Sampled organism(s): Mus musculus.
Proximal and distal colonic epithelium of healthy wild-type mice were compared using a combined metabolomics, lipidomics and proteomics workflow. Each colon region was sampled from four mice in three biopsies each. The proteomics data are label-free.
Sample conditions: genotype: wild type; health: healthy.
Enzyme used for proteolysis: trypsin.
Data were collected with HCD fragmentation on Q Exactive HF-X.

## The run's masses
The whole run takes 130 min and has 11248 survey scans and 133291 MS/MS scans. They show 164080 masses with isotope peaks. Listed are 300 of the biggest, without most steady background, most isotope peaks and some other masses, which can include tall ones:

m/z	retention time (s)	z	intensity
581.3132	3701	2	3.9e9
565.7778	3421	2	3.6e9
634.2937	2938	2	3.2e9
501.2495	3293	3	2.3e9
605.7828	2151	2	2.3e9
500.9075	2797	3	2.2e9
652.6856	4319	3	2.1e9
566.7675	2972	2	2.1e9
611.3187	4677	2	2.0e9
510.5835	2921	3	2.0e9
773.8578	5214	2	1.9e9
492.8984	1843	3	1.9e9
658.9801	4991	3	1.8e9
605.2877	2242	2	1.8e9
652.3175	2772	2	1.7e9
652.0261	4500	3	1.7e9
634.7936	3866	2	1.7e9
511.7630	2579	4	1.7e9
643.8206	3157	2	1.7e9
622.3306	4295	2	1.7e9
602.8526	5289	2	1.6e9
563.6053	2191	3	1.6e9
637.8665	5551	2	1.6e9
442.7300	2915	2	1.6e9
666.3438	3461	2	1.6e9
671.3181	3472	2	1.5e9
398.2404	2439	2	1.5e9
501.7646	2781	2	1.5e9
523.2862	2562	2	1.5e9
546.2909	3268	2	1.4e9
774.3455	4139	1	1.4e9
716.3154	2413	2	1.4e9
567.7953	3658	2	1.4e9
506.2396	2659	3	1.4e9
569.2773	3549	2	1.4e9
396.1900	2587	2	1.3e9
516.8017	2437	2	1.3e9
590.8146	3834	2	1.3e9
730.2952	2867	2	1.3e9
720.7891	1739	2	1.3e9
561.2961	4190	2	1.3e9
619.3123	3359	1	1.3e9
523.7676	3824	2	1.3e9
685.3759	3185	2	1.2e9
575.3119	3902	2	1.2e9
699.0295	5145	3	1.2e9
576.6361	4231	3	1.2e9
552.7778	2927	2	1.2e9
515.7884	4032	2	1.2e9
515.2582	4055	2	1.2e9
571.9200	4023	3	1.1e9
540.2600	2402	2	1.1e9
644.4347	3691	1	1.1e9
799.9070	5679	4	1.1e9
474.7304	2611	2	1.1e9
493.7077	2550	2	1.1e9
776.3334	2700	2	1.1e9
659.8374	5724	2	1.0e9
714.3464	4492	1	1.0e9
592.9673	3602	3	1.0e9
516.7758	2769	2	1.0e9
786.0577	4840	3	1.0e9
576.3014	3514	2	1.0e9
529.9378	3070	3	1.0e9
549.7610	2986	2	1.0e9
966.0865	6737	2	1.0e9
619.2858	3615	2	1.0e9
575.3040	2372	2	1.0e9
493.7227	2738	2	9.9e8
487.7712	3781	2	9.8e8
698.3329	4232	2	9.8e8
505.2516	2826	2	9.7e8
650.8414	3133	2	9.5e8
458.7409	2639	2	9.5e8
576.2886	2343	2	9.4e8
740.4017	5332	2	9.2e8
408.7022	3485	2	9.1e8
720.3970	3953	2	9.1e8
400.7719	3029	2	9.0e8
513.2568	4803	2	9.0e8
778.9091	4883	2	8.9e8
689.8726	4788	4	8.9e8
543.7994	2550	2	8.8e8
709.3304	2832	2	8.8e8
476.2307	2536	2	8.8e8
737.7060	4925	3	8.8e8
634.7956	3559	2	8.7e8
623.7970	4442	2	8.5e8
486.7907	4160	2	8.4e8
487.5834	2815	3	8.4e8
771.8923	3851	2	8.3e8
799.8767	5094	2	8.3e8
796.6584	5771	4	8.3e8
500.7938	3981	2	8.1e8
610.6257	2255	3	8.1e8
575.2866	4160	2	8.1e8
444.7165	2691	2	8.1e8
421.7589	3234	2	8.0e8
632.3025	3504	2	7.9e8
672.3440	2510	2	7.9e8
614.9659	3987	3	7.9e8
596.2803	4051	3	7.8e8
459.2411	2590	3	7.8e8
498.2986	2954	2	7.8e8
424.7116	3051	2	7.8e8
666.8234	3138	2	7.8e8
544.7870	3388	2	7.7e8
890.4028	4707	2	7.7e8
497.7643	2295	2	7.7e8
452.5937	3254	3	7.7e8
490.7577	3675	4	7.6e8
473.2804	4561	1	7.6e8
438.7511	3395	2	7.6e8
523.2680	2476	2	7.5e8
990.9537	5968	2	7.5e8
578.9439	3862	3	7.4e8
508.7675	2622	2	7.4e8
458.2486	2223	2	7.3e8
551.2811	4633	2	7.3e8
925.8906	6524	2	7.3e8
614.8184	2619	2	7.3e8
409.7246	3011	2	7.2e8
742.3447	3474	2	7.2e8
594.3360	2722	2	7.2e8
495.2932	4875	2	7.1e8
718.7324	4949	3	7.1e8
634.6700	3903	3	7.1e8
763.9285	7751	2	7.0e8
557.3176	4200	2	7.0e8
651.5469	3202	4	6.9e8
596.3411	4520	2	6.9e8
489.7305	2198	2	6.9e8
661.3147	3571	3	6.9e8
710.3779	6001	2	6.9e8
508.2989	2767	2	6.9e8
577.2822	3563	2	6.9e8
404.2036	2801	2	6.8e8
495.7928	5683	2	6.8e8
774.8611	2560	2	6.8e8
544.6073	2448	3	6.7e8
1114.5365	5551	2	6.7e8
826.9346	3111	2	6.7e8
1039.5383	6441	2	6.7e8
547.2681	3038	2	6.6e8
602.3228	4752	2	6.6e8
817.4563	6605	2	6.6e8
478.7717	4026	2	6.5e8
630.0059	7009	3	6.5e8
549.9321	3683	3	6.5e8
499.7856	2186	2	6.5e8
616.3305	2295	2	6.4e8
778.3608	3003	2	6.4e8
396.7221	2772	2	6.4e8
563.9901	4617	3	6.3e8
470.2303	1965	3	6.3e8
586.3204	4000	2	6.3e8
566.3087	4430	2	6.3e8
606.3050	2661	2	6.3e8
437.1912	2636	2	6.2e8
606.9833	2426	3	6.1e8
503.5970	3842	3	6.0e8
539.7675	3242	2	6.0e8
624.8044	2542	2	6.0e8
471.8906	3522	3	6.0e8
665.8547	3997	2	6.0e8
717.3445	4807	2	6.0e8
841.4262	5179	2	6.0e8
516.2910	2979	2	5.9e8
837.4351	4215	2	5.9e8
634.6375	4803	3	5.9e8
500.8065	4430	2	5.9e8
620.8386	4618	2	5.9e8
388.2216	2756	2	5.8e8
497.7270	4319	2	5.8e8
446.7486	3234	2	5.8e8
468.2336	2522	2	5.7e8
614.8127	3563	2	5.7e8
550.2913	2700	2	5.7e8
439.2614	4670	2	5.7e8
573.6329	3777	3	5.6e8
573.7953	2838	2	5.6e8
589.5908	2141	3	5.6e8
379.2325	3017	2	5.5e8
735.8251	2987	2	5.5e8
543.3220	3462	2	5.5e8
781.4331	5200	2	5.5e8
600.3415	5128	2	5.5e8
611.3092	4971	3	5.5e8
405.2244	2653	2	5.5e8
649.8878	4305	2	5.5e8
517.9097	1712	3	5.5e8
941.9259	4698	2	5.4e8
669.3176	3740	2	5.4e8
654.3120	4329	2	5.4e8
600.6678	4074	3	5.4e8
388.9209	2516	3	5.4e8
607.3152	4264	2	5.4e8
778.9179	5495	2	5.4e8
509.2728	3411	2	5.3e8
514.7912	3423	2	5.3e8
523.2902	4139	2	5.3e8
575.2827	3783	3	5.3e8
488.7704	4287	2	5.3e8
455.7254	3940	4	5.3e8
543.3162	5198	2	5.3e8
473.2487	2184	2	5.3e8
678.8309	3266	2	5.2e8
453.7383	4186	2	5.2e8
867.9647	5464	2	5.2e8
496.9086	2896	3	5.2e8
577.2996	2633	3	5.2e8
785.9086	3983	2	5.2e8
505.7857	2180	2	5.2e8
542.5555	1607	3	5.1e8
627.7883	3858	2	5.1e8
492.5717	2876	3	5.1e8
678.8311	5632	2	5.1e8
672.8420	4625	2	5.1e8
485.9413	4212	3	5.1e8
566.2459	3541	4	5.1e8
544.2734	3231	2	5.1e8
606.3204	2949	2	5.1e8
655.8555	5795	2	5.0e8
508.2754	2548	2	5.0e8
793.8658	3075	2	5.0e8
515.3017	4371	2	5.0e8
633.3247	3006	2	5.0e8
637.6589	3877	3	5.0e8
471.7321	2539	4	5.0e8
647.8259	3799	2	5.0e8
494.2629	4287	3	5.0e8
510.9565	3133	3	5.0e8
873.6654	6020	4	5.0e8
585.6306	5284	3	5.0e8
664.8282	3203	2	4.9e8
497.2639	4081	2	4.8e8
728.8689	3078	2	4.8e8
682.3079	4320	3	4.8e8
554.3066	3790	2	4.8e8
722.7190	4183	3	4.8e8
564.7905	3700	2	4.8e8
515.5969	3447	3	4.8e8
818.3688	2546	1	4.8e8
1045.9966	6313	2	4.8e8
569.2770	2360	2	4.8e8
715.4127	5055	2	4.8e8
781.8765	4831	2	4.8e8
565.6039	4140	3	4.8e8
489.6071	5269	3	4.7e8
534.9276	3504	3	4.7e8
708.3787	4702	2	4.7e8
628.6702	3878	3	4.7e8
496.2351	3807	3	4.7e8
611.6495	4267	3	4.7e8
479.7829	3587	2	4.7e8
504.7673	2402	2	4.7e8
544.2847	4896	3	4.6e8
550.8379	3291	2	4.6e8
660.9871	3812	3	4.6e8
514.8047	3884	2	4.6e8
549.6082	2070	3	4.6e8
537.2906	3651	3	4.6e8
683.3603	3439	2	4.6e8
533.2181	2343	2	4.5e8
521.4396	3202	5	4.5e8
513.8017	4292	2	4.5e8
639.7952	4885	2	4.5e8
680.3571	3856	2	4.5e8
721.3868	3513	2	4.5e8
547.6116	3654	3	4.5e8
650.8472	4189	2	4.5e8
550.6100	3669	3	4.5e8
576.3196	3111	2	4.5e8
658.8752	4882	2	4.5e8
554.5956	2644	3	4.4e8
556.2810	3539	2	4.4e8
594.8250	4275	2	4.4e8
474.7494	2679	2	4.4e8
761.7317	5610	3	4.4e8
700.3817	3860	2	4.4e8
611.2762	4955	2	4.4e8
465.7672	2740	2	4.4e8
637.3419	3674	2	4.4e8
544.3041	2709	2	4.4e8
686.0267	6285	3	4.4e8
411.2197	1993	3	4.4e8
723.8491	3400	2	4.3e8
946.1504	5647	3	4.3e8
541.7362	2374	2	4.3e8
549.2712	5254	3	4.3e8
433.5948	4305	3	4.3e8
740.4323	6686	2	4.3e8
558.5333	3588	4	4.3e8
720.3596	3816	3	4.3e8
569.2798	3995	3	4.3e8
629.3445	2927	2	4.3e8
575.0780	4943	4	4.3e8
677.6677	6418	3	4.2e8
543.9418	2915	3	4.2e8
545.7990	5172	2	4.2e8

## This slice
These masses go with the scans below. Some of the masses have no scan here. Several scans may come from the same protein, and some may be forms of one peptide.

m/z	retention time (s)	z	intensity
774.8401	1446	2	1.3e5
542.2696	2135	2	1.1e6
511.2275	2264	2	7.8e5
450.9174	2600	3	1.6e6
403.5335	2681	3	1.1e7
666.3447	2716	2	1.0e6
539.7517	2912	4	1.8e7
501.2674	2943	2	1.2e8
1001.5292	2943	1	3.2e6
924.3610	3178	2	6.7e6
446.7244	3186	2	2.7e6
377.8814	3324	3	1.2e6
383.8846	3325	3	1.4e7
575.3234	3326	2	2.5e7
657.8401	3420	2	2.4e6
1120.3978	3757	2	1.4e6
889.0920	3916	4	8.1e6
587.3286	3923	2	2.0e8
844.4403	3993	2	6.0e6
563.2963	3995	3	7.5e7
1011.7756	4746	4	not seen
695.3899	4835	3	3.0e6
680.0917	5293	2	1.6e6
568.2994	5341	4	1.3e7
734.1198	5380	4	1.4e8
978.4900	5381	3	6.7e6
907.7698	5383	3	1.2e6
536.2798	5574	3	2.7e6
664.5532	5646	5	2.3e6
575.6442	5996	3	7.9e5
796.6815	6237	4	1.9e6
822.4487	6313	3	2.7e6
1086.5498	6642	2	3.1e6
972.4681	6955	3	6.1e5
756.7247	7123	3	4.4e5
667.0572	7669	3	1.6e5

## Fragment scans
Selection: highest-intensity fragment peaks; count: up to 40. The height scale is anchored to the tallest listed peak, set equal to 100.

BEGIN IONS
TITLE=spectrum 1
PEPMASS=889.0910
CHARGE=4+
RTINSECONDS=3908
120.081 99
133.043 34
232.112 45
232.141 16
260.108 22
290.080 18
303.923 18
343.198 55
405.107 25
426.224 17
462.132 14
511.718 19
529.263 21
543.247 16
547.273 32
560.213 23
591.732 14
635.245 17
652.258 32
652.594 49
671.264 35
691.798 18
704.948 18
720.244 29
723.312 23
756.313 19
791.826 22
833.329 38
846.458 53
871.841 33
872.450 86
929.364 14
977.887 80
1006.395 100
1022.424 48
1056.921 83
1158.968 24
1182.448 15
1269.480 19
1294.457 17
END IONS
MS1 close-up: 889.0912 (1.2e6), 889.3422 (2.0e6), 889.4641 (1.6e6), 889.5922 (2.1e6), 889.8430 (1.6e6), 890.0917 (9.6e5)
Peak assignments: y2 +GR at 232.141; y4 +GH at 426.224; y6 +C[Carbamidomethyl]H at 723.312; y9 +PSD at 1022.424; y9^2+ at 511.718; y10 +C[Carbamidomethyl] at 1182.448; y10^2+ at 591.732; y11 +S at 1269.480; y11^2+ at 635.245; y12^2+ +L at 691.798; y13^2+ +E at 756.313; y14^2+ +A at 791.826; y15^2+ +C[Carbamidomethyl] at 871.841; y16^2+ +D at 929.364; y17^2+ +P at 977.887; y17^3+ at 652.258; y18^2+ +G at 1006.395; y18^3+ at 671.264; y19^2+ +T at 1056.921; y19^3+ at 704.948; y21^2+ +GF at 1158.968; b2 +C[Carbamidomethyl]V at 260.108; b5 +DGQ at 560.213; b6 +C[Carbamidomethyl] at 720.244; b7 +I at 833.329; b11 at 1294.457; a1 at 133.043; a2 at 232.112; int(C[Carbamidomethyl]E) at 290.080; int(C[Carbamidomethyl]ED) at 405.107; int(C[Carbamidomethyl]EDG) at 462.132; imm F at 120.081; y17^3+ isotope at 652.594
ID: C[Carbamidomethyl]VDGQC[Carbamidomethyl]IC[Carbamidomethyl]EDGFTGPDC[Carbamidomethyl]AELSC[Carbamidomethyl]PSDC[Carbamidomethyl]HGHGR
How sure: 0.99
Protein: Tenascin (Tnc, Q80YX1)

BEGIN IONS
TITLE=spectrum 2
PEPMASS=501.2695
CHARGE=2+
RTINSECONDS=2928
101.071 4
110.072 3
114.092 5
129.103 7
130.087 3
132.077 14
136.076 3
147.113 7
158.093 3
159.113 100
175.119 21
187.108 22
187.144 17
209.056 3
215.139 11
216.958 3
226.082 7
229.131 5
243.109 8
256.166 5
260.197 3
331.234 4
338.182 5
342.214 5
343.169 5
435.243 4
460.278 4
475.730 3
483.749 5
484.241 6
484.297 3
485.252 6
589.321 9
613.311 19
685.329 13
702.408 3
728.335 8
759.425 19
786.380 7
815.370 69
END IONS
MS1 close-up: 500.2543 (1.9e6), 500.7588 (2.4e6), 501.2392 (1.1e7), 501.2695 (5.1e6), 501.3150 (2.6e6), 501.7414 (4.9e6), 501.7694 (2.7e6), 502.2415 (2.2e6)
Peak assignments: y1 +K at 147.113; y2 +L at 260.197; y3 +A at 331.234; y4 +E at 460.278; y5 +E at 589.321; y6 +I at 702.408; y7 +G at 759.425; b2 +NQ at 243.109; y1-18 at 129.103; y1-17 at 130.087; y8-18^2+ at 435.243; b2-17 at 226.082; imm Q at 101.071
ID: NQGIEEALK
How sure: 0.99
Protein: Vinculin (Vcl, Q64727)
Probable co-eluting peptide: SVSDQFYR, charge 2, m/z 501.24; its peaks: y1 at 175.119; b2 at 187.108; y2 at 338.182; y3 at 485.252; y4 at 613.311; y5 at 728.335; y6 at 815.370

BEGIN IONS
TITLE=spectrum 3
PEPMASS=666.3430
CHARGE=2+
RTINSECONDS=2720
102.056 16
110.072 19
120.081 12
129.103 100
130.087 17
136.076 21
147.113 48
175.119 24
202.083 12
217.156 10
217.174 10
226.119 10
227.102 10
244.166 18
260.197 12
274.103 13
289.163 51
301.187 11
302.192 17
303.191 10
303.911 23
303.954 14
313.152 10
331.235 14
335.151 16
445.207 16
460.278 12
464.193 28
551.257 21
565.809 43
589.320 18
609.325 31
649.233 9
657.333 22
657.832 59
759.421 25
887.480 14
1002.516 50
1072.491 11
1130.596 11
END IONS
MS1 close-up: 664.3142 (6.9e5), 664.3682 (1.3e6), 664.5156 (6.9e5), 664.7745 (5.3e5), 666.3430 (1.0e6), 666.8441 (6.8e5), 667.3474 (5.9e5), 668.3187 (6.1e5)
Against scan 2, this peptide measures about 330.15 Da heavier. Recurring here: scan 2's y1, y2, y3, y4, y5 and y7.
Peak assignments: y1 +K at 147.113; y2 +L at 260.197; y3 +A at 331.235; y4 +E at 460.278; y5 +E at 589.320; y7 +GI at 759.421; y8 +Q at 887.480; y9 +N[Deamidated] at 1002.516; y10 +K at 1130.596; y10^2+ at 565.809; y11^2+ +S at 609.325; b2 +NS at 202.083; b4 +KN[Deamidated] at 445.207; b10 at 1072.491; y1-18 at 129.103; y1-17 at 130.087; b3-17 at 313.152; precursor-18^2+ at 657.333; precursor-17^2+ at 657.832; imm E at 102.056
ID: NSKN[Deamidated]QGIEEALK
How sure: 0.99
Protein: Vinculin (Vcl, Q64727)

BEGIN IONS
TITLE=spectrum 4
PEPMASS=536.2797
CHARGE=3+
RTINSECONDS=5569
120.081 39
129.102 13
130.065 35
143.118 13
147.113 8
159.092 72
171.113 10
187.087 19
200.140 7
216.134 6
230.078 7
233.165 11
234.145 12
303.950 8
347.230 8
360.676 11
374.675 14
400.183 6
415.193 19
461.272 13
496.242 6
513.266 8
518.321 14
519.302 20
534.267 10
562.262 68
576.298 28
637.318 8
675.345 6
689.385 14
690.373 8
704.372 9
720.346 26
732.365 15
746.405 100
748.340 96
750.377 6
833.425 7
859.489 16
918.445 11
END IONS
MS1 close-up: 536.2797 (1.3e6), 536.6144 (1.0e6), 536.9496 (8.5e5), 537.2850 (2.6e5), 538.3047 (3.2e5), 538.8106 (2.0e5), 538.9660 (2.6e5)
Peak assignments: y1 +K at 147.113; y2 +S at 234.145; y3 +L at 347.230; y4 +N at 461.272; y5 +D at 576.298; y6 +L at 689.385; y7 +G at 746.405; y8 +L at 859.489; b3 +REE at 415.193; b4 +F at 562.262; b5 +W at 748.340; b5^2+ at 374.675; b7 +LG at 918.445; y1-18 at 129.102; y2-18 at 216.134; a4 at 534.267; a5 at 720.346; int(LG-28) at 143.118; int(LG) at 171.113; int(DN) at 230.078; int(GLDN) at 400.183; imm F at 120.081; imm W at 159.092
ID: REEFWLGLDNLSK
How sure: 0.99
Protein: Tenascin (Tnc, Q80YX1)

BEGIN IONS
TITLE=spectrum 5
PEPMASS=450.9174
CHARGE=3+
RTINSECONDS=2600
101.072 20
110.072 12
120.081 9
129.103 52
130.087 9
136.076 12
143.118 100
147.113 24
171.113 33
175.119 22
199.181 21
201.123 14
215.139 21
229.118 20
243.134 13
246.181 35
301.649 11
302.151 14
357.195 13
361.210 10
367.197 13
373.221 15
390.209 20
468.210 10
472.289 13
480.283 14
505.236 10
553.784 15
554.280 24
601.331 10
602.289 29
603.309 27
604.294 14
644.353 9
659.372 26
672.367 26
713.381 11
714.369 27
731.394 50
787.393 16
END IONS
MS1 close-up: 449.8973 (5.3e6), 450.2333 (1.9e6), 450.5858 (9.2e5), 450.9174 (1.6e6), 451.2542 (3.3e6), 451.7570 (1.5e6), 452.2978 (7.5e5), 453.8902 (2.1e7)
Peak assignments: y1 +R at 175.119; y9-18^2+ at 553.784; b5-17 at 554.280; a2 at 199.181; imm Q at 101.072; imm Y at 136.076
ID: LLQSENYVTKR
How sure: 0.60
Next best: LKGESQQVLGYK via the M+1 peak [0.10]
Protein: Calcium-binding protein 39-like (Cab39l, Q9DB16), if the peptide is right

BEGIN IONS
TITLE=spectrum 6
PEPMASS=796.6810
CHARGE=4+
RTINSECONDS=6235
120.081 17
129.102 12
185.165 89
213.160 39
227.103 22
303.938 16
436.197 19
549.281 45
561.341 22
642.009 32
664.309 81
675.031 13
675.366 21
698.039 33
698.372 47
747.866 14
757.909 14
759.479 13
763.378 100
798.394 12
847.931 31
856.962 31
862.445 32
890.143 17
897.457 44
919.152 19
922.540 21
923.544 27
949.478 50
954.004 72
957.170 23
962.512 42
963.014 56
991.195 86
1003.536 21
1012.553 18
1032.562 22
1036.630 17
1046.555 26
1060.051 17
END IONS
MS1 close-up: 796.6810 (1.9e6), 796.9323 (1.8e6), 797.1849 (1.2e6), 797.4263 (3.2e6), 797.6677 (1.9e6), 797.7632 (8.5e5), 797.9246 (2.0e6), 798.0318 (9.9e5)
Peak assignments: y3 +TC[Carbamidomethyl]R at 436.197; y4 +L at 549.281; y5 +D at 664.309; y6 +V at 763.378; y7 +V at 862.445; y8 +S at 949.478; y15^2+ at 856.962; y19^2+ at 1060.051; y27^3+ at 991.195; b2 +VI at 213.160; a2 at 185.165; int(PE) at 227.103; imm F at 120.081
ID: VIPELNGKLTGMAFRVPTPNVSVVDLTC[Carbamidomethyl]R
How sure: 0.90
Protein: Glyceraldehyde-3-phosphate dehydrogenase (Gapdh, P16858)

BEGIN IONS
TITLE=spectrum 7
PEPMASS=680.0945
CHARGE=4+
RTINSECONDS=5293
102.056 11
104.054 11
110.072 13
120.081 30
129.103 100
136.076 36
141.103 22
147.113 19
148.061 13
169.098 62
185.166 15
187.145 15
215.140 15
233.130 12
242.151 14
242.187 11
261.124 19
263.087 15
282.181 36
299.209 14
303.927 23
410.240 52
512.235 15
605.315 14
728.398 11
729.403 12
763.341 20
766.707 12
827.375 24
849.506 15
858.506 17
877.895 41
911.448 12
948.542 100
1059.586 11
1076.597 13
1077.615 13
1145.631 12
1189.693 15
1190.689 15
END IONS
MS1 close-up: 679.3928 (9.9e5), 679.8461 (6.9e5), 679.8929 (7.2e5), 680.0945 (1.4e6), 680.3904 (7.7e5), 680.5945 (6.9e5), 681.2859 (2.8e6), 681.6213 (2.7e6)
Peak assignments: y1 +K at 147.113; y5 at 605.315; y13^2+ at 763.341; y14^2+ +Q at 827.375; y15^2+ +T at 877.895; b2 +LK at 242.187; y1-18 at 129.103; imm M at 104.054; imm F at 120.081; imm Y at 136.076
ID: LKPYISFLTQC[Carbamidomethyl]RPMSASMC[Carbamidomethyl]NAIK via the M+1 peak
How sure: 0.90
Protein: Translation initiation factor eIF2B subunit delta (Eif2b4, Q61749)

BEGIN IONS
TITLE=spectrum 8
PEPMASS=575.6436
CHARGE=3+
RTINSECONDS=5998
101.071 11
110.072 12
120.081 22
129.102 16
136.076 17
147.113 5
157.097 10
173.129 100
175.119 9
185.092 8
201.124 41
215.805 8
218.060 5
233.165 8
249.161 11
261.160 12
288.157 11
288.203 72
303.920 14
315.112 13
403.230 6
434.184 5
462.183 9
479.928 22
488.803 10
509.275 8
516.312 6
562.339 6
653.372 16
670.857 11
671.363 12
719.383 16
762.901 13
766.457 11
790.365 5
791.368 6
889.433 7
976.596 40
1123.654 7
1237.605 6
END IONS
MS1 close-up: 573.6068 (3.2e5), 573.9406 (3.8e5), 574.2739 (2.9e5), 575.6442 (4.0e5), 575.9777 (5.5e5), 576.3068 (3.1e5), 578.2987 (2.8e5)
Peak assignments: y1 +R at 175.119; y2 +I at 288.203; y3 +D at 403.230; y4 +I at 516.312; y5 +H at 653.372; y6 +L at 766.457; y8 +PI at 976.596; y8^2+ at 488.803; y9 +F at 1123.654; y9^2+ at 562.339; y11^2+ +GC[Carbamidomethyl] at 670.857; y12^2+ +P at 719.383; y12^3+ at 479.928; y13^2+ +S at 762.901; b2 +TV at 201.124; b3 +S at 288.157; a2 at 173.129; int(SP-28) at 157.097; int(SP) at 185.092; int(GC[Carbamidomethyl]) at 218.060; int(PGC[Carbamidomethyl]) at 315.112; int(PGC[Carbamidomethyl]F) at 462.183; imm H at 110.072; imm F at 120.081; y11^2+ isotope at 671.363
ID: TVSPGC[Carbamidomethyl]FPILHIDIR
How sure: 0.99
Protein: TRPM8 channel-associated factor 2 (Tcaf2, Q921K8)

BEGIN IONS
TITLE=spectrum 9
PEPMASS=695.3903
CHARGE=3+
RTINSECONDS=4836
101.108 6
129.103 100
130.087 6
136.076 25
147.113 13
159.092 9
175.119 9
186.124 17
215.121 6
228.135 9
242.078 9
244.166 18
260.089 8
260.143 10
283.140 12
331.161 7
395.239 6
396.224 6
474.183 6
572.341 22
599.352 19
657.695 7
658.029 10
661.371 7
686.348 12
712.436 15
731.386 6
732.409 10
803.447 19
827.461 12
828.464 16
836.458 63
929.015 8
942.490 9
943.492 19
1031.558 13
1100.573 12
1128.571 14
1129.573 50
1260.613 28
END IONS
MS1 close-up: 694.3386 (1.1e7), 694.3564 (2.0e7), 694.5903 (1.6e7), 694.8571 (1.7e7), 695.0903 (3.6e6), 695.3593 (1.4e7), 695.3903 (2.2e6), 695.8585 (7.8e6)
Peak assignments: y1 +K at 147.113; y5 at 572.341; y9 at 1100.573; y12^2+ +TIF at 731.386; y14^2+ +PI at 836.458; y16^2+ +GK at 929.015; y17^3+ +N at 657.695; b2 +IN at 228.135; y1-18 at 129.103; y1-17 at 130.087; y14-18^2+ at 827.461; b4-18 at 395.239; b4-17 at 396.224; imm K at 101.108; y17^3+ isotope at 658.029
ID: INGKPITIFQERDPTNIK
How sure: 0.90
Protein: Glyceraldehyde-3-phosphate dehydrogenase (Gapdh, P16858)

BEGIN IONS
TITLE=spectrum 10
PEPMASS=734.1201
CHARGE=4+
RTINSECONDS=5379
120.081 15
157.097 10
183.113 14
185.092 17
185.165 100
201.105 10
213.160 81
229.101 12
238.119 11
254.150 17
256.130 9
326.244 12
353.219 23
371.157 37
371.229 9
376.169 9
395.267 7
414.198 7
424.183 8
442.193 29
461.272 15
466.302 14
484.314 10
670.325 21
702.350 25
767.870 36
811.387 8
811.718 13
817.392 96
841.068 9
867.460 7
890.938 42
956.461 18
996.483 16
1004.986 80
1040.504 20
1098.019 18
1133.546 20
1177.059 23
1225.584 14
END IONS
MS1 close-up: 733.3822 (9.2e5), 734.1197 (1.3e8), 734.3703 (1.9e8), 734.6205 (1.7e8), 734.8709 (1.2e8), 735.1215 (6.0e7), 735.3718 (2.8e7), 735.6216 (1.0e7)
Peak assignments: y4 at 461.272; y7 +KYD at 867.460; y12^2+ at 702.350; y13^2+ +M at 767.870; y15^2+ +FV at 890.938; y16^2+ +M at 956.461; y17^2+ +P at 1004.986; y17^3+ at 670.325; y18^2+ +A at 1040.504; y19^2+ +D at 1098.019; y21^2+ +SA at 1177.059; y22^2+ +P at 1225.584; y23^3+ +A at 841.068; b2 +VI at 213.160; b3 +I at 326.244; b5 +SA at 484.314; b4-18 at 395.267; b5-18 at 466.302; a2 at 185.165; int(GV) at 157.097; int(PS) at 185.092; int(PM-28) at 201.105; int(PM) at 229.101; int(SAP-18) at 238.119; int(SAP) at 256.130; int(PSAD) at 371.157; int(PMF) at 376.169; int(PSADA) at 442.193; imm F at 120.081
ID: VIISAPSADAPMFVMGVNHEKYDNSLK
How sure: 0.99
Protein: Glyceraldehyde-3-phosphate dehydrogenase (Gapdh, P16858)

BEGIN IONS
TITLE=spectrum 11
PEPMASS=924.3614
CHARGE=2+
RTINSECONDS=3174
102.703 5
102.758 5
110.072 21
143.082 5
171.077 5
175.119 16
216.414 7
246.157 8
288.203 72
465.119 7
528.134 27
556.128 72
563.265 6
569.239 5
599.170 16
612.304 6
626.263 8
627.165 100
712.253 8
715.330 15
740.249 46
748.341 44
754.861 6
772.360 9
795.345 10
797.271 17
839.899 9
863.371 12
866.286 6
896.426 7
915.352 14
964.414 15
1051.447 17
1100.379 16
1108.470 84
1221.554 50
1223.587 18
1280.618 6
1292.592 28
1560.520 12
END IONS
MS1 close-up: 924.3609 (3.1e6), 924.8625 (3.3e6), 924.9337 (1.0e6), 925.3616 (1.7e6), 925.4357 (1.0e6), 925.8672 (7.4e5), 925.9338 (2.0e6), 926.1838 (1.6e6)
Peak assignments: y1 +R at 175.119; y2 +L at 288.203; y4 +C[Carbamidomethyl]N[Deamidated] at 563.265; b14 at 1560.520; precursor-18^2+ at 915.352
ID: GPNC[Carbamidomethyl]SEPDC[Carbamidomethyl]PGNC[Carbamidomethyl]N[Deamidated]LR
How sure: 0.25
Protein: Tenascin (Tnc, Q80YX1), if the peptide is right

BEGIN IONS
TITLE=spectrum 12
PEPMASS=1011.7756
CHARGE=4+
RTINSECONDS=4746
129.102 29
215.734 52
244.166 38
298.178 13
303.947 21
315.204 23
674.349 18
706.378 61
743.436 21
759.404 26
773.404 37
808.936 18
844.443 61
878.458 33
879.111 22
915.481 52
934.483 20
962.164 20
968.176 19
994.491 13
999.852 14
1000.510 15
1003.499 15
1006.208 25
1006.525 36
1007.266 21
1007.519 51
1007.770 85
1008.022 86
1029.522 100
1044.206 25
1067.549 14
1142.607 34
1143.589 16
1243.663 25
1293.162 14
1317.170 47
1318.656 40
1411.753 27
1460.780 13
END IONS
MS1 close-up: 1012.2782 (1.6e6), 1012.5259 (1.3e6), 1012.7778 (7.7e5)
Peak assignments: y2 +PK at 244.166; y3 +A at 315.204; y7 at 773.404; y8 +A at 844.443; y9 +A at 915.481; y10 +N at 1029.522; y11 +I at 1142.607; y12 +T at 1243.663; y14 +PA at 1411.753; y14^2+ at 706.378; b7 at 743.436; b13^2+ at 674.349; b14 +I at 1460.780; b15^2+ +G at 759.404; b16^2+ +V at 808.936; b26^2+ at 1317.170; b26^3+ at 878.458; b28^3+ +PA at 934.483; b29^3+ +T at 968.176; b32^3+ +INA at 1067.549; y1-18 at 129.102; b3-18 at 298.178; precursor-18^4+ at 1007.266; precursor-17^4+ at 1007.519; precursor-17^4+ isotope at 1007.770; precursor-17^4+ 2nd isotope at 1008.022
ID: TTLTGLRPGTEYGIGVSAVKGDKESDPATINAATEIDAPK
How sure: 0.90
Protein: Tenascin (Tnc, Q80YX1)

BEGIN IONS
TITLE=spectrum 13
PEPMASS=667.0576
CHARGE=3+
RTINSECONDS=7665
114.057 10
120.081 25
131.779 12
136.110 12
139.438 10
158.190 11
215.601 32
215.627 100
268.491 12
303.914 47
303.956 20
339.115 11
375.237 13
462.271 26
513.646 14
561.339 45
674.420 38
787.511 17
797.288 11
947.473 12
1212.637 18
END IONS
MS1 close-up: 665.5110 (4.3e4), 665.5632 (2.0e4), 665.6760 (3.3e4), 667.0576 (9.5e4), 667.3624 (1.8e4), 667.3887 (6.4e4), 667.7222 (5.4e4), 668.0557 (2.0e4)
Peak assignments: y3 +SLR at 375.237; y4 +S at 462.271; y5 +V at 561.339; y6 +L at 674.420; y7 +L at 787.511; b10 at 1212.637
ID: ELLSRLEELELLVSSLR
How sure: 0.90
Protein: Tenascin (Tnc, Q80YX1)

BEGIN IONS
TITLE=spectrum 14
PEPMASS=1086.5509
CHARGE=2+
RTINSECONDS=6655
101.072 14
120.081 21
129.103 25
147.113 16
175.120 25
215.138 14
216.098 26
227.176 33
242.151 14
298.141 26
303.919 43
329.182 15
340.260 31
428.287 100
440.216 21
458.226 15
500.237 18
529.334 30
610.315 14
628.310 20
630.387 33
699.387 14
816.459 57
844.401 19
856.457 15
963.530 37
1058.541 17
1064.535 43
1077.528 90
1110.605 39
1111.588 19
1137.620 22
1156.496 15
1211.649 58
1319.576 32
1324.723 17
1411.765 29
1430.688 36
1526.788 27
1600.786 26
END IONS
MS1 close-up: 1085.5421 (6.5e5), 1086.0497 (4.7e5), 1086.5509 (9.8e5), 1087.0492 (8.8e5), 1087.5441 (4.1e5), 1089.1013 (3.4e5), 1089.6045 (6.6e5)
Peak assignments: y1 +K at 147.113; y4 +PLA at 428.287; y5 +T at 529.334; y6 +T at 630.387; y7 +W at 816.459; y8 +F at 963.530; y9 +F at 1110.605; y10 +T at 1211.649; y11 +L at 1324.723; y12 +S at 1411.765; y13 +D at 1526.788; y1-18 at 129.103; b3-18 at 298.141; b5-18 at 500.237; precursor-18^2+ at 1077.528; int(LT) at 215.138; imm Q at 101.072; imm F at 120.081
ID: VSETTQDSLTFFWTTPLAK
How sure: 0.99
Protein: Tenascin (Tnc, Q80YX1)

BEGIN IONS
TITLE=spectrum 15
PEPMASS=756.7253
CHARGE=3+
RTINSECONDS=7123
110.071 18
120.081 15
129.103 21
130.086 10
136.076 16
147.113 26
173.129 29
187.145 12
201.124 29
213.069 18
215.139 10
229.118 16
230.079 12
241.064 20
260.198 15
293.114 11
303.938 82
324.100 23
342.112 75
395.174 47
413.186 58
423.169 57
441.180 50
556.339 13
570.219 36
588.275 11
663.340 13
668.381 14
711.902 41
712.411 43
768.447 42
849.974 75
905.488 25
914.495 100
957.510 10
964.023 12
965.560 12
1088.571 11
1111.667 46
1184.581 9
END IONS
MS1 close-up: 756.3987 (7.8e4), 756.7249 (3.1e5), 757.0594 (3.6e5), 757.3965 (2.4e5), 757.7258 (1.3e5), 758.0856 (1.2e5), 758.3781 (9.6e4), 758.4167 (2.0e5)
Peak assignments: y1 +K at 147.113; y2 +L at 260.198; y3^2+ +L at 187.145; y9 at 1111.667; y9^2+ at 556.339; y11^2+ +SH at 668.381; y12^2+ +S at 711.902; y13^2+ +I at 768.447; y14^2+ +Y at 849.974; y15^2+ +E at 914.495; y16^2+ +V at 964.023; b2 +C[Pyro-carbamidomethyl]P at 241.064; b3 +T at 342.112; b4 +V at 441.180; b5 +E at 570.219; y1-18 at 129.103; y1-17 at 130.086; y15-18^2+ at 905.488; b3-18 at 324.100; b4-18 at 423.169; a2 at 213.069; a4 at 413.186; int(TV-28) at 173.129; int(TV) at 201.124; int(VE) at 229.118; int(EY) at 293.114; imm H at 110.071; imm F at 120.081; imm Y at 136.076
ID: C[Pyro-carbamidomethyl]PTVEYISSHPHILFMLLK
How sure: 0.75
Protein: Calcium-binding protein 39-like (Cab39l, Q9DB16), if the peptide is right

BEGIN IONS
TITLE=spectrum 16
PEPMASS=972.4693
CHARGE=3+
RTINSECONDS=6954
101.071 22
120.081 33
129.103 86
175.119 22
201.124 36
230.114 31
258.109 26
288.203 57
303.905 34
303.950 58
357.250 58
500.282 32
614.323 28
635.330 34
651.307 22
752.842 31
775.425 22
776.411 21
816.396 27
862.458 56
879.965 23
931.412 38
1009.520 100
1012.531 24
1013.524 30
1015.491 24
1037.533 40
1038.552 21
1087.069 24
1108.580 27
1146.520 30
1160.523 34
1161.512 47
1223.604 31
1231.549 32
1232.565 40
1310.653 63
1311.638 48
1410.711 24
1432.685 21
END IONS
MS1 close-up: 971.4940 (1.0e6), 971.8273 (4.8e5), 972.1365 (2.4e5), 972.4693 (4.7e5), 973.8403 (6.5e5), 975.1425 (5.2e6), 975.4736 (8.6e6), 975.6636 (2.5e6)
Peak assignments: y3 +PIK at 357.250; y7 at 775.425; y8 +S at 862.458; y9 +F at 1009.520; y10 +V at 1108.580; y11 +D at 1223.604; y12 +S at 1310.653; b9 at 1015.491; b10 +M at 1146.520; b13^2+ +TQE at 752.842; y1-18 at 129.103; a2 at 201.124; imm Q at 101.071; imm F at 120.081
ID: DLKAQMQEAMTQEVSDVFSDTTTPIK via the M+2 peak
How sure: 0.90
Protein: Vinculin (Vcl, Q64727)

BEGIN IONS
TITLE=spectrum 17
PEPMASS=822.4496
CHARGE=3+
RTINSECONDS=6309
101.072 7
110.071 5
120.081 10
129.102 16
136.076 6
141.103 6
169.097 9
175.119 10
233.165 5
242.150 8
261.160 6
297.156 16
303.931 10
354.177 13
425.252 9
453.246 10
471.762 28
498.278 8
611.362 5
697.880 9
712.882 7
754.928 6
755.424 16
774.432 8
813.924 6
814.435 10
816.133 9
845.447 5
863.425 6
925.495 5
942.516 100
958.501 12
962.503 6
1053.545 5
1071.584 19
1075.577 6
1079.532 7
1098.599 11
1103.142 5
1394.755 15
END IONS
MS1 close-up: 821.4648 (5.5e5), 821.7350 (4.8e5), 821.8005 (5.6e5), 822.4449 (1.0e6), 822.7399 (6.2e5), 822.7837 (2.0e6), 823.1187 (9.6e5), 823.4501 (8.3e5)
Peak assignments: y1 +R at 175.119; y4 +SVH at 498.278; y5 +L at 611.362; y6 +Y at 774.432; y8 +PA at 942.516; y8^2+ at 471.762; y10 +GV at 1098.599; y13 +PAQ at 1394.755; y13^2+ at 697.880; b10 at 958.501; b11 +I at 1071.584; y8-17 at 925.495; int(PA-28) at 141.103; int(PA) at 169.097; int(FL-28) at 233.165; int(LQ) at 242.150; int(FL) at 261.160; int(PAQ) at 297.156; int(PAQG) at 354.177; int(PAQGV) at 453.246; imm Q at 101.072; imm H at 110.071; imm F at 120.081; imm Y at 136.076
ID: LGVDGAGFLQIPAQGVPAYLSVHR
How sure: 0.90
Protein: TRPM8 channel-associated factor 2 (Tcaf2, Q921K8)

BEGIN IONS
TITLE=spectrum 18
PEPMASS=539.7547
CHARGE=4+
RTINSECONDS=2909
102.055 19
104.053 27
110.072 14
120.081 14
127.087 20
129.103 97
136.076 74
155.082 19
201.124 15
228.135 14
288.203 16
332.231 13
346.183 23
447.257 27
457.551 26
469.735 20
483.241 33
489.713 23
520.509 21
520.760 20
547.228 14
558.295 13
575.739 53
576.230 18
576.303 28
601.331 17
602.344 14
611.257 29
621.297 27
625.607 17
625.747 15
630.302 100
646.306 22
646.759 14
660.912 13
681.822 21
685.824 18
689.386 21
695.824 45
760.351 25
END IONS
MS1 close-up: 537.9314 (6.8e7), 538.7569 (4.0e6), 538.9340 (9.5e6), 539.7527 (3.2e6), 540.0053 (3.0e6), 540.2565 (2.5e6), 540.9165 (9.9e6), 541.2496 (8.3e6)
Peak assignments: y3 +NGR at 346.183; y4 +H at 483.241; y5 +Y at 646.306; y6 +N at 760.351; y8^2+ +SM at 489.713; y9^2+ +D at 547.228; y10^2+ +G at 575.739; y11^2+ +A at 611.257; imm E at 102.055; imm M at 104.053; imm H at 110.072; imm Y at 136.076
ID: LKVEGYSGTAGDSMNYHNGR
How sure: 0.90
Protein: Tenascin (Tnc, Q80YX1)

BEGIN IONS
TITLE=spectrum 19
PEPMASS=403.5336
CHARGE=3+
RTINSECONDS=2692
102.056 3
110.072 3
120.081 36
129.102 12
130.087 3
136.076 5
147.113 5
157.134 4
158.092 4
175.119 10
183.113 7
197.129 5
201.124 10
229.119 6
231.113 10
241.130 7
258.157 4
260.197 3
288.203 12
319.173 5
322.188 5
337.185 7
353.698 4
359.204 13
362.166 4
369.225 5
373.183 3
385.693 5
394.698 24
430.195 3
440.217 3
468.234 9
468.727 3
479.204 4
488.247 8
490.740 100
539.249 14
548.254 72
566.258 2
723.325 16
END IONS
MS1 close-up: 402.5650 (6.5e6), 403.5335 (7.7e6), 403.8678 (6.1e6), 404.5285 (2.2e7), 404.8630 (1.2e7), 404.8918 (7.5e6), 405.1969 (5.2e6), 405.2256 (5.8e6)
Peak assignments: y1 +R at 175.119; y3 +SG at 319.173; y4 +C[Carbamidomethyl] at 479.204; y6 +PF at 723.325; y6^2+ at 362.166; y7^2+ +R at 440.217; y8^2+ +T at 490.740; y9^2+ +D at 548.254; b2 +LD at 229.119; y1-17 at 158.092; y9-18^2+ at 539.249; a2 at 201.124; int(TR) at 258.157; int(DTR) at 373.183; imm F at 120.081
ID: LDTRPFC[Carbamidomethyl]SGR
How sure: 0.99
Protein: Tenascin (Tnc, Q80YX1)

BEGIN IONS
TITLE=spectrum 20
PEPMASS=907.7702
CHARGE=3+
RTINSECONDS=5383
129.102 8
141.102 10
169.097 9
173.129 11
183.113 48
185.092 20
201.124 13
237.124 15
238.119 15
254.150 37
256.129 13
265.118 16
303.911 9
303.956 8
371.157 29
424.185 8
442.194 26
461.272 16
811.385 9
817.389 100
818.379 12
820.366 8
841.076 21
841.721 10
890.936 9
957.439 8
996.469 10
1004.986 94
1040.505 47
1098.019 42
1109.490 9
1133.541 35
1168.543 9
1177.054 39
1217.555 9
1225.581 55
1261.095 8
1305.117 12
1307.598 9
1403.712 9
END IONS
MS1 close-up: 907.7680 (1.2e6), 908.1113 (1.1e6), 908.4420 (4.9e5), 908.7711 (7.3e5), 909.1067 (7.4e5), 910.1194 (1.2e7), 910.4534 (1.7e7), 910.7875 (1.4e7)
Against scan 10, the neutral mass is about 212.16 Da lighter. Recurring here: that scan's y4, y15^2+, y17^2+, y18^2+, y19^2+, y21^2+ and y22^2+.
Peak assignments: y4 at 461.272; y15^2+ at 890.936; y17^2+ +PM at 1004.986; y18^2+ +A at 1040.505; y19^2+ +D at 1098.019; y21^2+ +SA at 1177.054; y22^2+ +P at 1225.581; y22^3+ at 817.389; y23^2+ +A at 1261.095; b2 +IS at 201.124; y1-18 at 129.102; y17-17^2+ at 996.469; y21-17^2+ at 1168.543; b2-18 at 183.113; b3-18 at 254.150; a2 at 173.129; int(AP-28) at 141.102; int(AP) at 169.097; int(PS) at 185.092; int(SAP-18) at 238.119; int(SAP) at 256.129; int(PSAD) at 371.157; int(PSADA) at 442.194
ID: ISAPSADAPMFVMGVNHEKYDNSLK
How sure: 0.90
Protein: Glyceraldehyde-3-phosphate dehydrogenase (Gapdh, P16858)

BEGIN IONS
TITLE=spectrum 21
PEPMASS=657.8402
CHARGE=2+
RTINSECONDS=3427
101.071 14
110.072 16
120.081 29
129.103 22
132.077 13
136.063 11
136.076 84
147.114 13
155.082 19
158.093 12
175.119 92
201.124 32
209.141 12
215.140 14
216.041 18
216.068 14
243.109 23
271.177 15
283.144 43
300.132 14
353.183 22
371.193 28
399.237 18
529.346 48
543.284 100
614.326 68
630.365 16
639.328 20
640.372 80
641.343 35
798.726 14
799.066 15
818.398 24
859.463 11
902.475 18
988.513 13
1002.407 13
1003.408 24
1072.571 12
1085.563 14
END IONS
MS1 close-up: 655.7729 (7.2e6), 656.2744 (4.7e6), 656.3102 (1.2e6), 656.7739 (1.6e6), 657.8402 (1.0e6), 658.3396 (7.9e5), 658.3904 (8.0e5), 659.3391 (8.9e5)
Peak assignments: no assignments
ID: not identified

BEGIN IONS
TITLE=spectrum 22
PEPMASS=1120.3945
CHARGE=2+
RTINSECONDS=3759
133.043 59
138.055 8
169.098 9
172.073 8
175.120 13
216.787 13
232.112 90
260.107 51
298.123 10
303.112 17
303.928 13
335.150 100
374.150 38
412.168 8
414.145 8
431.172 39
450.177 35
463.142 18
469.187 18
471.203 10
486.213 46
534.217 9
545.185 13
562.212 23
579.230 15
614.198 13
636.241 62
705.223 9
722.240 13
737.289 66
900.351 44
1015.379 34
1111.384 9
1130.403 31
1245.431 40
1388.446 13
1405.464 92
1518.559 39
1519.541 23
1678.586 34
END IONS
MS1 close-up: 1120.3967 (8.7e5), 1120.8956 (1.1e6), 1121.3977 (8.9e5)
Peak assignments: y1 +R at 175.120; y2 +C[Carbamidomethyl] at 335.150; y3 +D at 450.177; y5 +GE at 636.241; y6 +T at 737.289; y7 +Y at 900.351; y8 +D at 1015.379; y9 +D at 1130.403; y10 +D at 1245.431; y11 +C[Carbamidomethyl] at 1405.464; y12 +I at 1518.559; y13 +C[Carbamidomethyl] at 1678.586; b2 +C[Carbamidomethyl]V at 260.107; b3 +N at 374.150; b4 +G at 431.172; b5 +M at 562.212; b6 +C[Carbamidomethyl] at 722.240; y11-17 at 1388.446; b4-17 at 414.145; b5-17 at 545.185; b6-17 at 705.223; a1 at 133.043; a2 at 232.112; a5 at 534.217; precursor-18^2+ at 1111.384; int(NG) at 172.073; int(NGM) at 303.112; int(NGMC[Carbamidomethyl]) at 463.142
ID: C[Carbamidomethyl]VNGMC[Carbamidomethyl]IC[Carbamidomethyl]DDDYTGEDC[Carbamidomethyl]R
How sure: 0.99
Protein: Tenascin (Tnc, Q80YX1)

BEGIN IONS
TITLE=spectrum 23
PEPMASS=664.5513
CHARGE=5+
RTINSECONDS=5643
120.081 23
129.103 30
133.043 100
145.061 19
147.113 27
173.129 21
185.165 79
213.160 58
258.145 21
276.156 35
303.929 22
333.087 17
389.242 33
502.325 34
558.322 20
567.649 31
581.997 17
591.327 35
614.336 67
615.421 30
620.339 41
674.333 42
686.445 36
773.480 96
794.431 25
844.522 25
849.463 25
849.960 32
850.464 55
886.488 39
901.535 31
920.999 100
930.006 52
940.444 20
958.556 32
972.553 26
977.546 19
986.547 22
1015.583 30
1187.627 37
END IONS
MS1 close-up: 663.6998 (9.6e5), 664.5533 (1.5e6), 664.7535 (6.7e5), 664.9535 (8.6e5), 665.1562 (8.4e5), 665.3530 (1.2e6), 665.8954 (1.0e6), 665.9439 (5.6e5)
Peak assignments: no assignments
ID: unassigned

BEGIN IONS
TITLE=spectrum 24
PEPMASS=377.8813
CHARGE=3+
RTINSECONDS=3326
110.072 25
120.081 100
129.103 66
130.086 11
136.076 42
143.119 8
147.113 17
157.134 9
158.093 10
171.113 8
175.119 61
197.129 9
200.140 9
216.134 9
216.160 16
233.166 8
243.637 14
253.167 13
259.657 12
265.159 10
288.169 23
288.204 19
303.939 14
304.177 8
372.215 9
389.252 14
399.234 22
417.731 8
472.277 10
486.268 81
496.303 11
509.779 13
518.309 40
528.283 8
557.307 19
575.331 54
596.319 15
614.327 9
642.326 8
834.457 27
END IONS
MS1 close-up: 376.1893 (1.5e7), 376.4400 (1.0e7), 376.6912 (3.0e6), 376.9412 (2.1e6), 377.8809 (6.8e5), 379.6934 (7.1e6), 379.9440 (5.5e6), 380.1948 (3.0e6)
Peak assignments: y1 +R at 175.119; y2 +L at 288.204; y4 +FT[Dehydrated] at 518.309; y4^2+ at 259.657; y5 +G at 575.331; y5^2+ at 288.169; y9^2+ at 509.779; b4 at 486.268; b4^2+ at 243.637; b5 +A at 557.307; b6 +G at 614.327; y1-17 at 158.093; b2-17 at 253.167; b6-18 at 596.319; int(T[Dehydrated]L) at 197.129; imm F at 120.081
ID: IRTDAGFT[Dehydrated]LR
How sure: 0.55
Protein: Vinculin (Vcl, Q64727), if the peptide is right

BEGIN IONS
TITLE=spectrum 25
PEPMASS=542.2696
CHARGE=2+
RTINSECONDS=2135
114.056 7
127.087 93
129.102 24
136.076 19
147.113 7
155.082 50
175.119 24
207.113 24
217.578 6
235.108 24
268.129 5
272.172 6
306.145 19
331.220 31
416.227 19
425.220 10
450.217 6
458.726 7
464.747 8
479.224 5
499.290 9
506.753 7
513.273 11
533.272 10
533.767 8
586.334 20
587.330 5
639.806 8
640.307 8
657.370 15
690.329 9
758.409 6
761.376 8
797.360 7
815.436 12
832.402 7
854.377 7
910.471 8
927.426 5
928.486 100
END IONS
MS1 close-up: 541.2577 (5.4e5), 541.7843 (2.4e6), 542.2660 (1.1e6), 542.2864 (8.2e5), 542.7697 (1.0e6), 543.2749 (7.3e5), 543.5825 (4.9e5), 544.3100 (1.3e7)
Peak assignments: y1 +R at 175.119; y2 +R at 331.220; y8^2+ at 425.220; y9^2+ +Y at 506.753; b2 +AY at 235.108; b3 +A at 306.145; y6-17 at 690.329; y7-17 at 761.376; y8-17 at 832.402; a2 at 207.113; imm Y at 136.076
ID: AYAAGFGDRR
How sure: 0.99
Protein: Tenascin (Tnc, Q80YX1)

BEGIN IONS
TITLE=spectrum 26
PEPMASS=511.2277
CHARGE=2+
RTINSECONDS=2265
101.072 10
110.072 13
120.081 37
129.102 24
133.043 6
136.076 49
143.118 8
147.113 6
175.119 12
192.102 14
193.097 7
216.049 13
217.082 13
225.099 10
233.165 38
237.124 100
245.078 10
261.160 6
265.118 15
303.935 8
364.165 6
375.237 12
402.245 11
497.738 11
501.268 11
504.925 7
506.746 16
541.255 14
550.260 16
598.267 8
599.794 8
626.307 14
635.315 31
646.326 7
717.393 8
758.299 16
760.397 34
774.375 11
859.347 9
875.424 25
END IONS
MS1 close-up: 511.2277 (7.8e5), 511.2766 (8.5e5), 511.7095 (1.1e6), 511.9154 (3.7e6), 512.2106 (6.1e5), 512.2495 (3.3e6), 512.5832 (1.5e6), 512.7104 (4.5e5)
Peak assignments: y1 +K at 147.113; y4 +PEQ at 501.268; b2 +DE at 245.078; y1-18 at 129.102; a2 at 217.082; imm Q at 101.072; imm F at 120.081
ID: DEEFPEQK
How sure: 0.90
Protein: Vinculin (Vcl, Q64727)
Probable co-eluting peptide: YTC[Carbamidomethyl]SFC[Carbamidomethyl]GK, charge 2, m/z 511.71; its peaks: b2 at 265.118; y3 at 364.165; y5 at 598.267; y6 at 758.299; y7 at 859.347

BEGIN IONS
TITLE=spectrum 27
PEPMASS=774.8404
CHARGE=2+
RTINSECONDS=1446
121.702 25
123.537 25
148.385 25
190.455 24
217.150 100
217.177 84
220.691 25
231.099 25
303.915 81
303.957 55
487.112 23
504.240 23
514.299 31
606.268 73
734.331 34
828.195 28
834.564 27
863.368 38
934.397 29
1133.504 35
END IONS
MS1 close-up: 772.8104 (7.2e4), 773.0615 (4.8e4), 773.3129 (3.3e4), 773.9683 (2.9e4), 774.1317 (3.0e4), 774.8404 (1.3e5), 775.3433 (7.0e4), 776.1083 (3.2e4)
Peak assignments: y5 at 606.268; y6 +Q at 734.331; y7 +E at 863.368; y8 +A at 934.397; y10 +AQ at 1133.504; b2 +TE at 231.099
ID: TEGQAQAEQPSC[Carbamidomethyl]SR
How sure: 0.90
Protein: RNA-binding motif protein, X-linked 2 (Rbmx2, Q8R0F5)

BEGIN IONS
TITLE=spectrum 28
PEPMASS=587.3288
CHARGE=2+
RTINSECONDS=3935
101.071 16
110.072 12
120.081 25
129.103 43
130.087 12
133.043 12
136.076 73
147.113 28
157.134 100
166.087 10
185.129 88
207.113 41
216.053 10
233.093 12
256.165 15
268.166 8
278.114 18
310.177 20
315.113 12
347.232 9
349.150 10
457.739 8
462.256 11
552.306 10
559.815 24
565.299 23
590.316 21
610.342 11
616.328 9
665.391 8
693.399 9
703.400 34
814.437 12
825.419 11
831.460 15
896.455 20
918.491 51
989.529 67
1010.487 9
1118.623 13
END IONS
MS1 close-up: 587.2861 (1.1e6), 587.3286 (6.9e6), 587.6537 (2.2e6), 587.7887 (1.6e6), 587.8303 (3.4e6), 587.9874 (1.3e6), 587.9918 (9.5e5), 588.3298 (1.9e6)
Peak assignments: y1 +K at 147.113; y3 +SL at 347.232; y4 +D at 462.256; y5 +Q at 590.316; y6 +L at 703.400; y7 +Q at 831.460; y8 +S at 918.491; y9 +A at 989.529; b2 +AL at 185.129; b3 +A at 256.165; y1-18 at 129.103; y1-17 at 130.087; y7-17 at 814.437; b9-18 at 896.455; a2 at 157.134; imm Q at 101.071
ID: ALASQLQDSLK
How sure: 0.99
Protein: Vinculin (Vcl, Q64727)
Probable co-eluting peptide: YNAC[Carbamidomethyl]ILEYK, charge 2, m/z 587.29; its peaks: b2 at 278.114; y2 at 310.177; b3 at 349.150; y4 at 552.306; y5 at 665.391; y6 at 825.419

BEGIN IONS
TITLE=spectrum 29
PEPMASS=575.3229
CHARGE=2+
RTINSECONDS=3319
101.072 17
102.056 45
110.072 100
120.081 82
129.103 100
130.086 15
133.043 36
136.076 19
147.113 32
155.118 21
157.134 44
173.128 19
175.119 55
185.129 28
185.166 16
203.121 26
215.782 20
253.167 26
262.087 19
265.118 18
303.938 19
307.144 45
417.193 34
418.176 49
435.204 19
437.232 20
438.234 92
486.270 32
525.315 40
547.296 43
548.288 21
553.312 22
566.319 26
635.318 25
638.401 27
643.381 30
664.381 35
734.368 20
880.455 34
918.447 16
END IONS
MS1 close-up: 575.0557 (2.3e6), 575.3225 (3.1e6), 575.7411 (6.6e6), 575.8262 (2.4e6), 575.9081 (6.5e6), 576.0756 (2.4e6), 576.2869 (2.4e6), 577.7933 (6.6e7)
Peak assignments: y1 +R at 175.119; y6 at 664.381; y8 +TD at 880.455; b4 at 486.270; b2-17 at 253.167; precursor-18^2+ at 566.319; imm F at 120.081
ID: IRTDAGFTLR
How sure: 0.90
Protein: Vinculin (Vcl, Q64727)

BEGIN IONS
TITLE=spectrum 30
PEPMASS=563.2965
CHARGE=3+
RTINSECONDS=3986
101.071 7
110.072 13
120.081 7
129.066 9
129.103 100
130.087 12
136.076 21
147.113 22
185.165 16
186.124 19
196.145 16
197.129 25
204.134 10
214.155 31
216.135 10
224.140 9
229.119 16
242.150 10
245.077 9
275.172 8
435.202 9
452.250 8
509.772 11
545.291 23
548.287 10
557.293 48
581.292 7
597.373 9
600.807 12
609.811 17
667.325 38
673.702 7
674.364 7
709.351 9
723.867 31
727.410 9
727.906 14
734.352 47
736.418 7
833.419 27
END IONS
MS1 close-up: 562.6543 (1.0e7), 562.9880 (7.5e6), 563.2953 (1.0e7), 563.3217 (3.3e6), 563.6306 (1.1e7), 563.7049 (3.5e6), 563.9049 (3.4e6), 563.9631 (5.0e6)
Peak assignments: y1 +K at 147.113; y2 +G at 204.134; y3 +A at 275.172; y4 +C[Carbamidomethyl] at 435.202; y5 +L at 548.287; y7 +GE at 734.352; y8 +V at 833.419; y10^2+ +GK at 509.772; y11^2+ +A at 545.291; y12^2+ +E at 609.811; y13^2+ +D at 667.325; y14^2+ +L at 723.867; b2 +QI at 242.150; y1-18 at 129.103; y1-17 at 130.087; y2-18 at 186.124; y12-18^2+ at 600.807; b2-18 at 224.140; b4-18 at 452.250; b5-18 at 581.292; b7-18 at 709.351; a1 at 101.071; a2 at 214.155; precursor-18^3+ at 557.293; int(AG) at 129.066; int(LD) at 229.119; int(DE) at 245.077
ID: QILDEAGKVGELC[Carbamidomethyl]AGK
How sure: 0.99
Protein: Vinculin (Vcl, Q64727)

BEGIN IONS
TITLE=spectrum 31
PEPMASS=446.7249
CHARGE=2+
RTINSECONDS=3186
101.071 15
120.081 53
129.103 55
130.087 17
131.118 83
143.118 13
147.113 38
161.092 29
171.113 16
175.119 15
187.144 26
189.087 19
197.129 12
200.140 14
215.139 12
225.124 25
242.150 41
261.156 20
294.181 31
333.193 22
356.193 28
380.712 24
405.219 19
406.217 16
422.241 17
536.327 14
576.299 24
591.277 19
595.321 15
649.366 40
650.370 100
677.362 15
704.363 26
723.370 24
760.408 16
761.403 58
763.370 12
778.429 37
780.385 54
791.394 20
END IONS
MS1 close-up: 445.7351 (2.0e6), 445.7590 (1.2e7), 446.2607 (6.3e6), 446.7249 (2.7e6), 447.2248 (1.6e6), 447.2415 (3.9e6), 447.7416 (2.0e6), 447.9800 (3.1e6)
Peak assignments: y1 +K at 147.113; y2 +W at 333.193; y4 +EE at 591.277; y5 +L at 704.363; y6 +S at 791.394; b2 +TS at 189.087; y1-18 at 129.103; y1-17 at 130.087; a2 at 161.092
ID: TSLEEWK
How sure: 0.99
Protein: TRPM8 channel-associated factor 2 (Tcaf2, Q921K8)

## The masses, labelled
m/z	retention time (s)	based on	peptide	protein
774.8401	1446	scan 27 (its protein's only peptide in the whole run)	TEGQAQAEQPSC[Carbamidomethyl]SR	Rbmx2 (rests on one peptide)
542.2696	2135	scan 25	AYAAGFGDRR	Tnc
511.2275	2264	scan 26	DEEFPEQK	Vcl
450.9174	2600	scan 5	LLQSENYVTKR (uncertain)	Cab39l, if the peptide is right
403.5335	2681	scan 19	LDTRPFC[Carbamidomethyl]SGR	Tnc
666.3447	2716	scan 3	NSKN[Deamidated]QGIEEALK	Vcl
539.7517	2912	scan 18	LKVEGYSGTAGDSMNYHNGR	Tnc
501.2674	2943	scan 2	NQGIEEALK	Vcl
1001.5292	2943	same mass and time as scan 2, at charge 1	NQGIEEALK	Vcl
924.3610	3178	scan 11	GPNC[Carbamidomethyl]SEPDC[Carbamidomethyl]PGNC[Carbamidomethyl]N[Deamidated]LR (only a guess)	Tnc, if the peptide is right
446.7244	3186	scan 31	TSLEEWK	Tcaf2
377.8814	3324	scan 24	IRTDAGFT[Dehydrated]LR (uncertain)	Vcl, if the peptide is right
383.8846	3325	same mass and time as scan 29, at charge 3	IRTDAGFTLR	Vcl
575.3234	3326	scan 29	IRTDAGFTLR	Vcl
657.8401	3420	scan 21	unlabelled	-
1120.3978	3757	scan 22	C[Carbamidomethyl]VNGMC[Carbamidomethyl]IC[Carbamidomethyl]DDDYTGEDC[Carbamidomethyl]R	Tnc
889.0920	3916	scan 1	C[Carbamidomethyl]VDGQC[Carbamidomethyl]IC[Carbamidomethyl]EDGFTGPDC[Carbamidomethyl]AELSC[Carbamidomethyl]PSDC[Carbamidomethyl]HGHGR	Tnc
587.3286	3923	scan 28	ALASQLQDSLK	Vcl
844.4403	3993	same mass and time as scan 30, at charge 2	QILDEAGKVGELC[Carbamidomethyl]AGK	Vcl
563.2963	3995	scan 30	QILDEAGKVGELC[Carbamidomethyl]AGK	Vcl
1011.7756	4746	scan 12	TTLTGLRPGTEYGIGVSAVKGDKESDPATINAATEIDAPK	Tnc
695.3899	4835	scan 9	INGKPITIFQERDPTNIK	Gapdh
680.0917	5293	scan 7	LKPYISFLTQC[Carbamidomethyl]RPMSASMC[Carbamidomethyl]NAIK via the M+1 peak	Eif2b4
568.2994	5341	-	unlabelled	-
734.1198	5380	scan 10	VIISAPSADAPMFVMGVNHEKYDNSLK	Gapdh
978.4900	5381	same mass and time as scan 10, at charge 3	VIISAPSADAPMFVMGVNHEKYDNSLK	Gapdh
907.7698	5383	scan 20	ISAPSADAPMFVMGVNHEKYDNSLK	Gapdh
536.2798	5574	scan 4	REEFWLGLDNLSK	Tnc
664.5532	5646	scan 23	unlabelled	-
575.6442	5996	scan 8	TVSPGC[Carbamidomethyl]FPILHIDIR	Tcaf2
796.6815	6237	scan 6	VIPELNGKLTGMAFRVPTPNVSVVDLTC[Carbamidomethyl]R	Gapdh
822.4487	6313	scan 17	LGVDGAGFLQIPAQGVPAYLSVHR	Tcaf2
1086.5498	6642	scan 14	VSETTQDSLTFFWTTPLAK	Tnc
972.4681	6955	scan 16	DLKAQMQEAMTQEVSDVFSDTTTPIK via the M+2 peak	Vcl
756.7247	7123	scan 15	C[Pyro-carbamidomethyl]PTVEYISSHPHILFMLLK (uncertain)	Cab39l, if the peptide is right
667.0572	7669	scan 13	ELLSRLEELELLVSSLR	Tnc

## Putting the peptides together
- Scans 1, 4, 12, 13, 14, 18, 19, 22 and 25: 9 peptides of Tenascin (Tnc, Q80YX1). These scans cover residues 121-137, 155-164, 480-497, 511-541, 950-989, 993-1011, 1951-1972 and 2010-2029 of its 2110 residues. Scan 11 may belong here too.
- Scans 2, 3, 16, 26, 28, 29 and 30: 7 peptides of Vinculin (Vcl, Q64727). These scans cover residues 217-228, 301-316, 571-607, 882-889 and 1048-1057 of its 1066 residues. Scan 24 may belong here too.
- Scans 6, 9, 10 and 20: 4 peptides of Glyceraldehyde-3-phosphate dehydrogenase (Gapdh, P16858). These scans cover residues 67-84, 117-143 and 218-246 of its 333 residues.
- Scans 8, 17 and 31: 3 peptides of TRPM8 channel-associated factor 2 (Tcaf2, Q921K8). These scans cover residues 397-411, 441-464 and 646-652 of its 919 residues.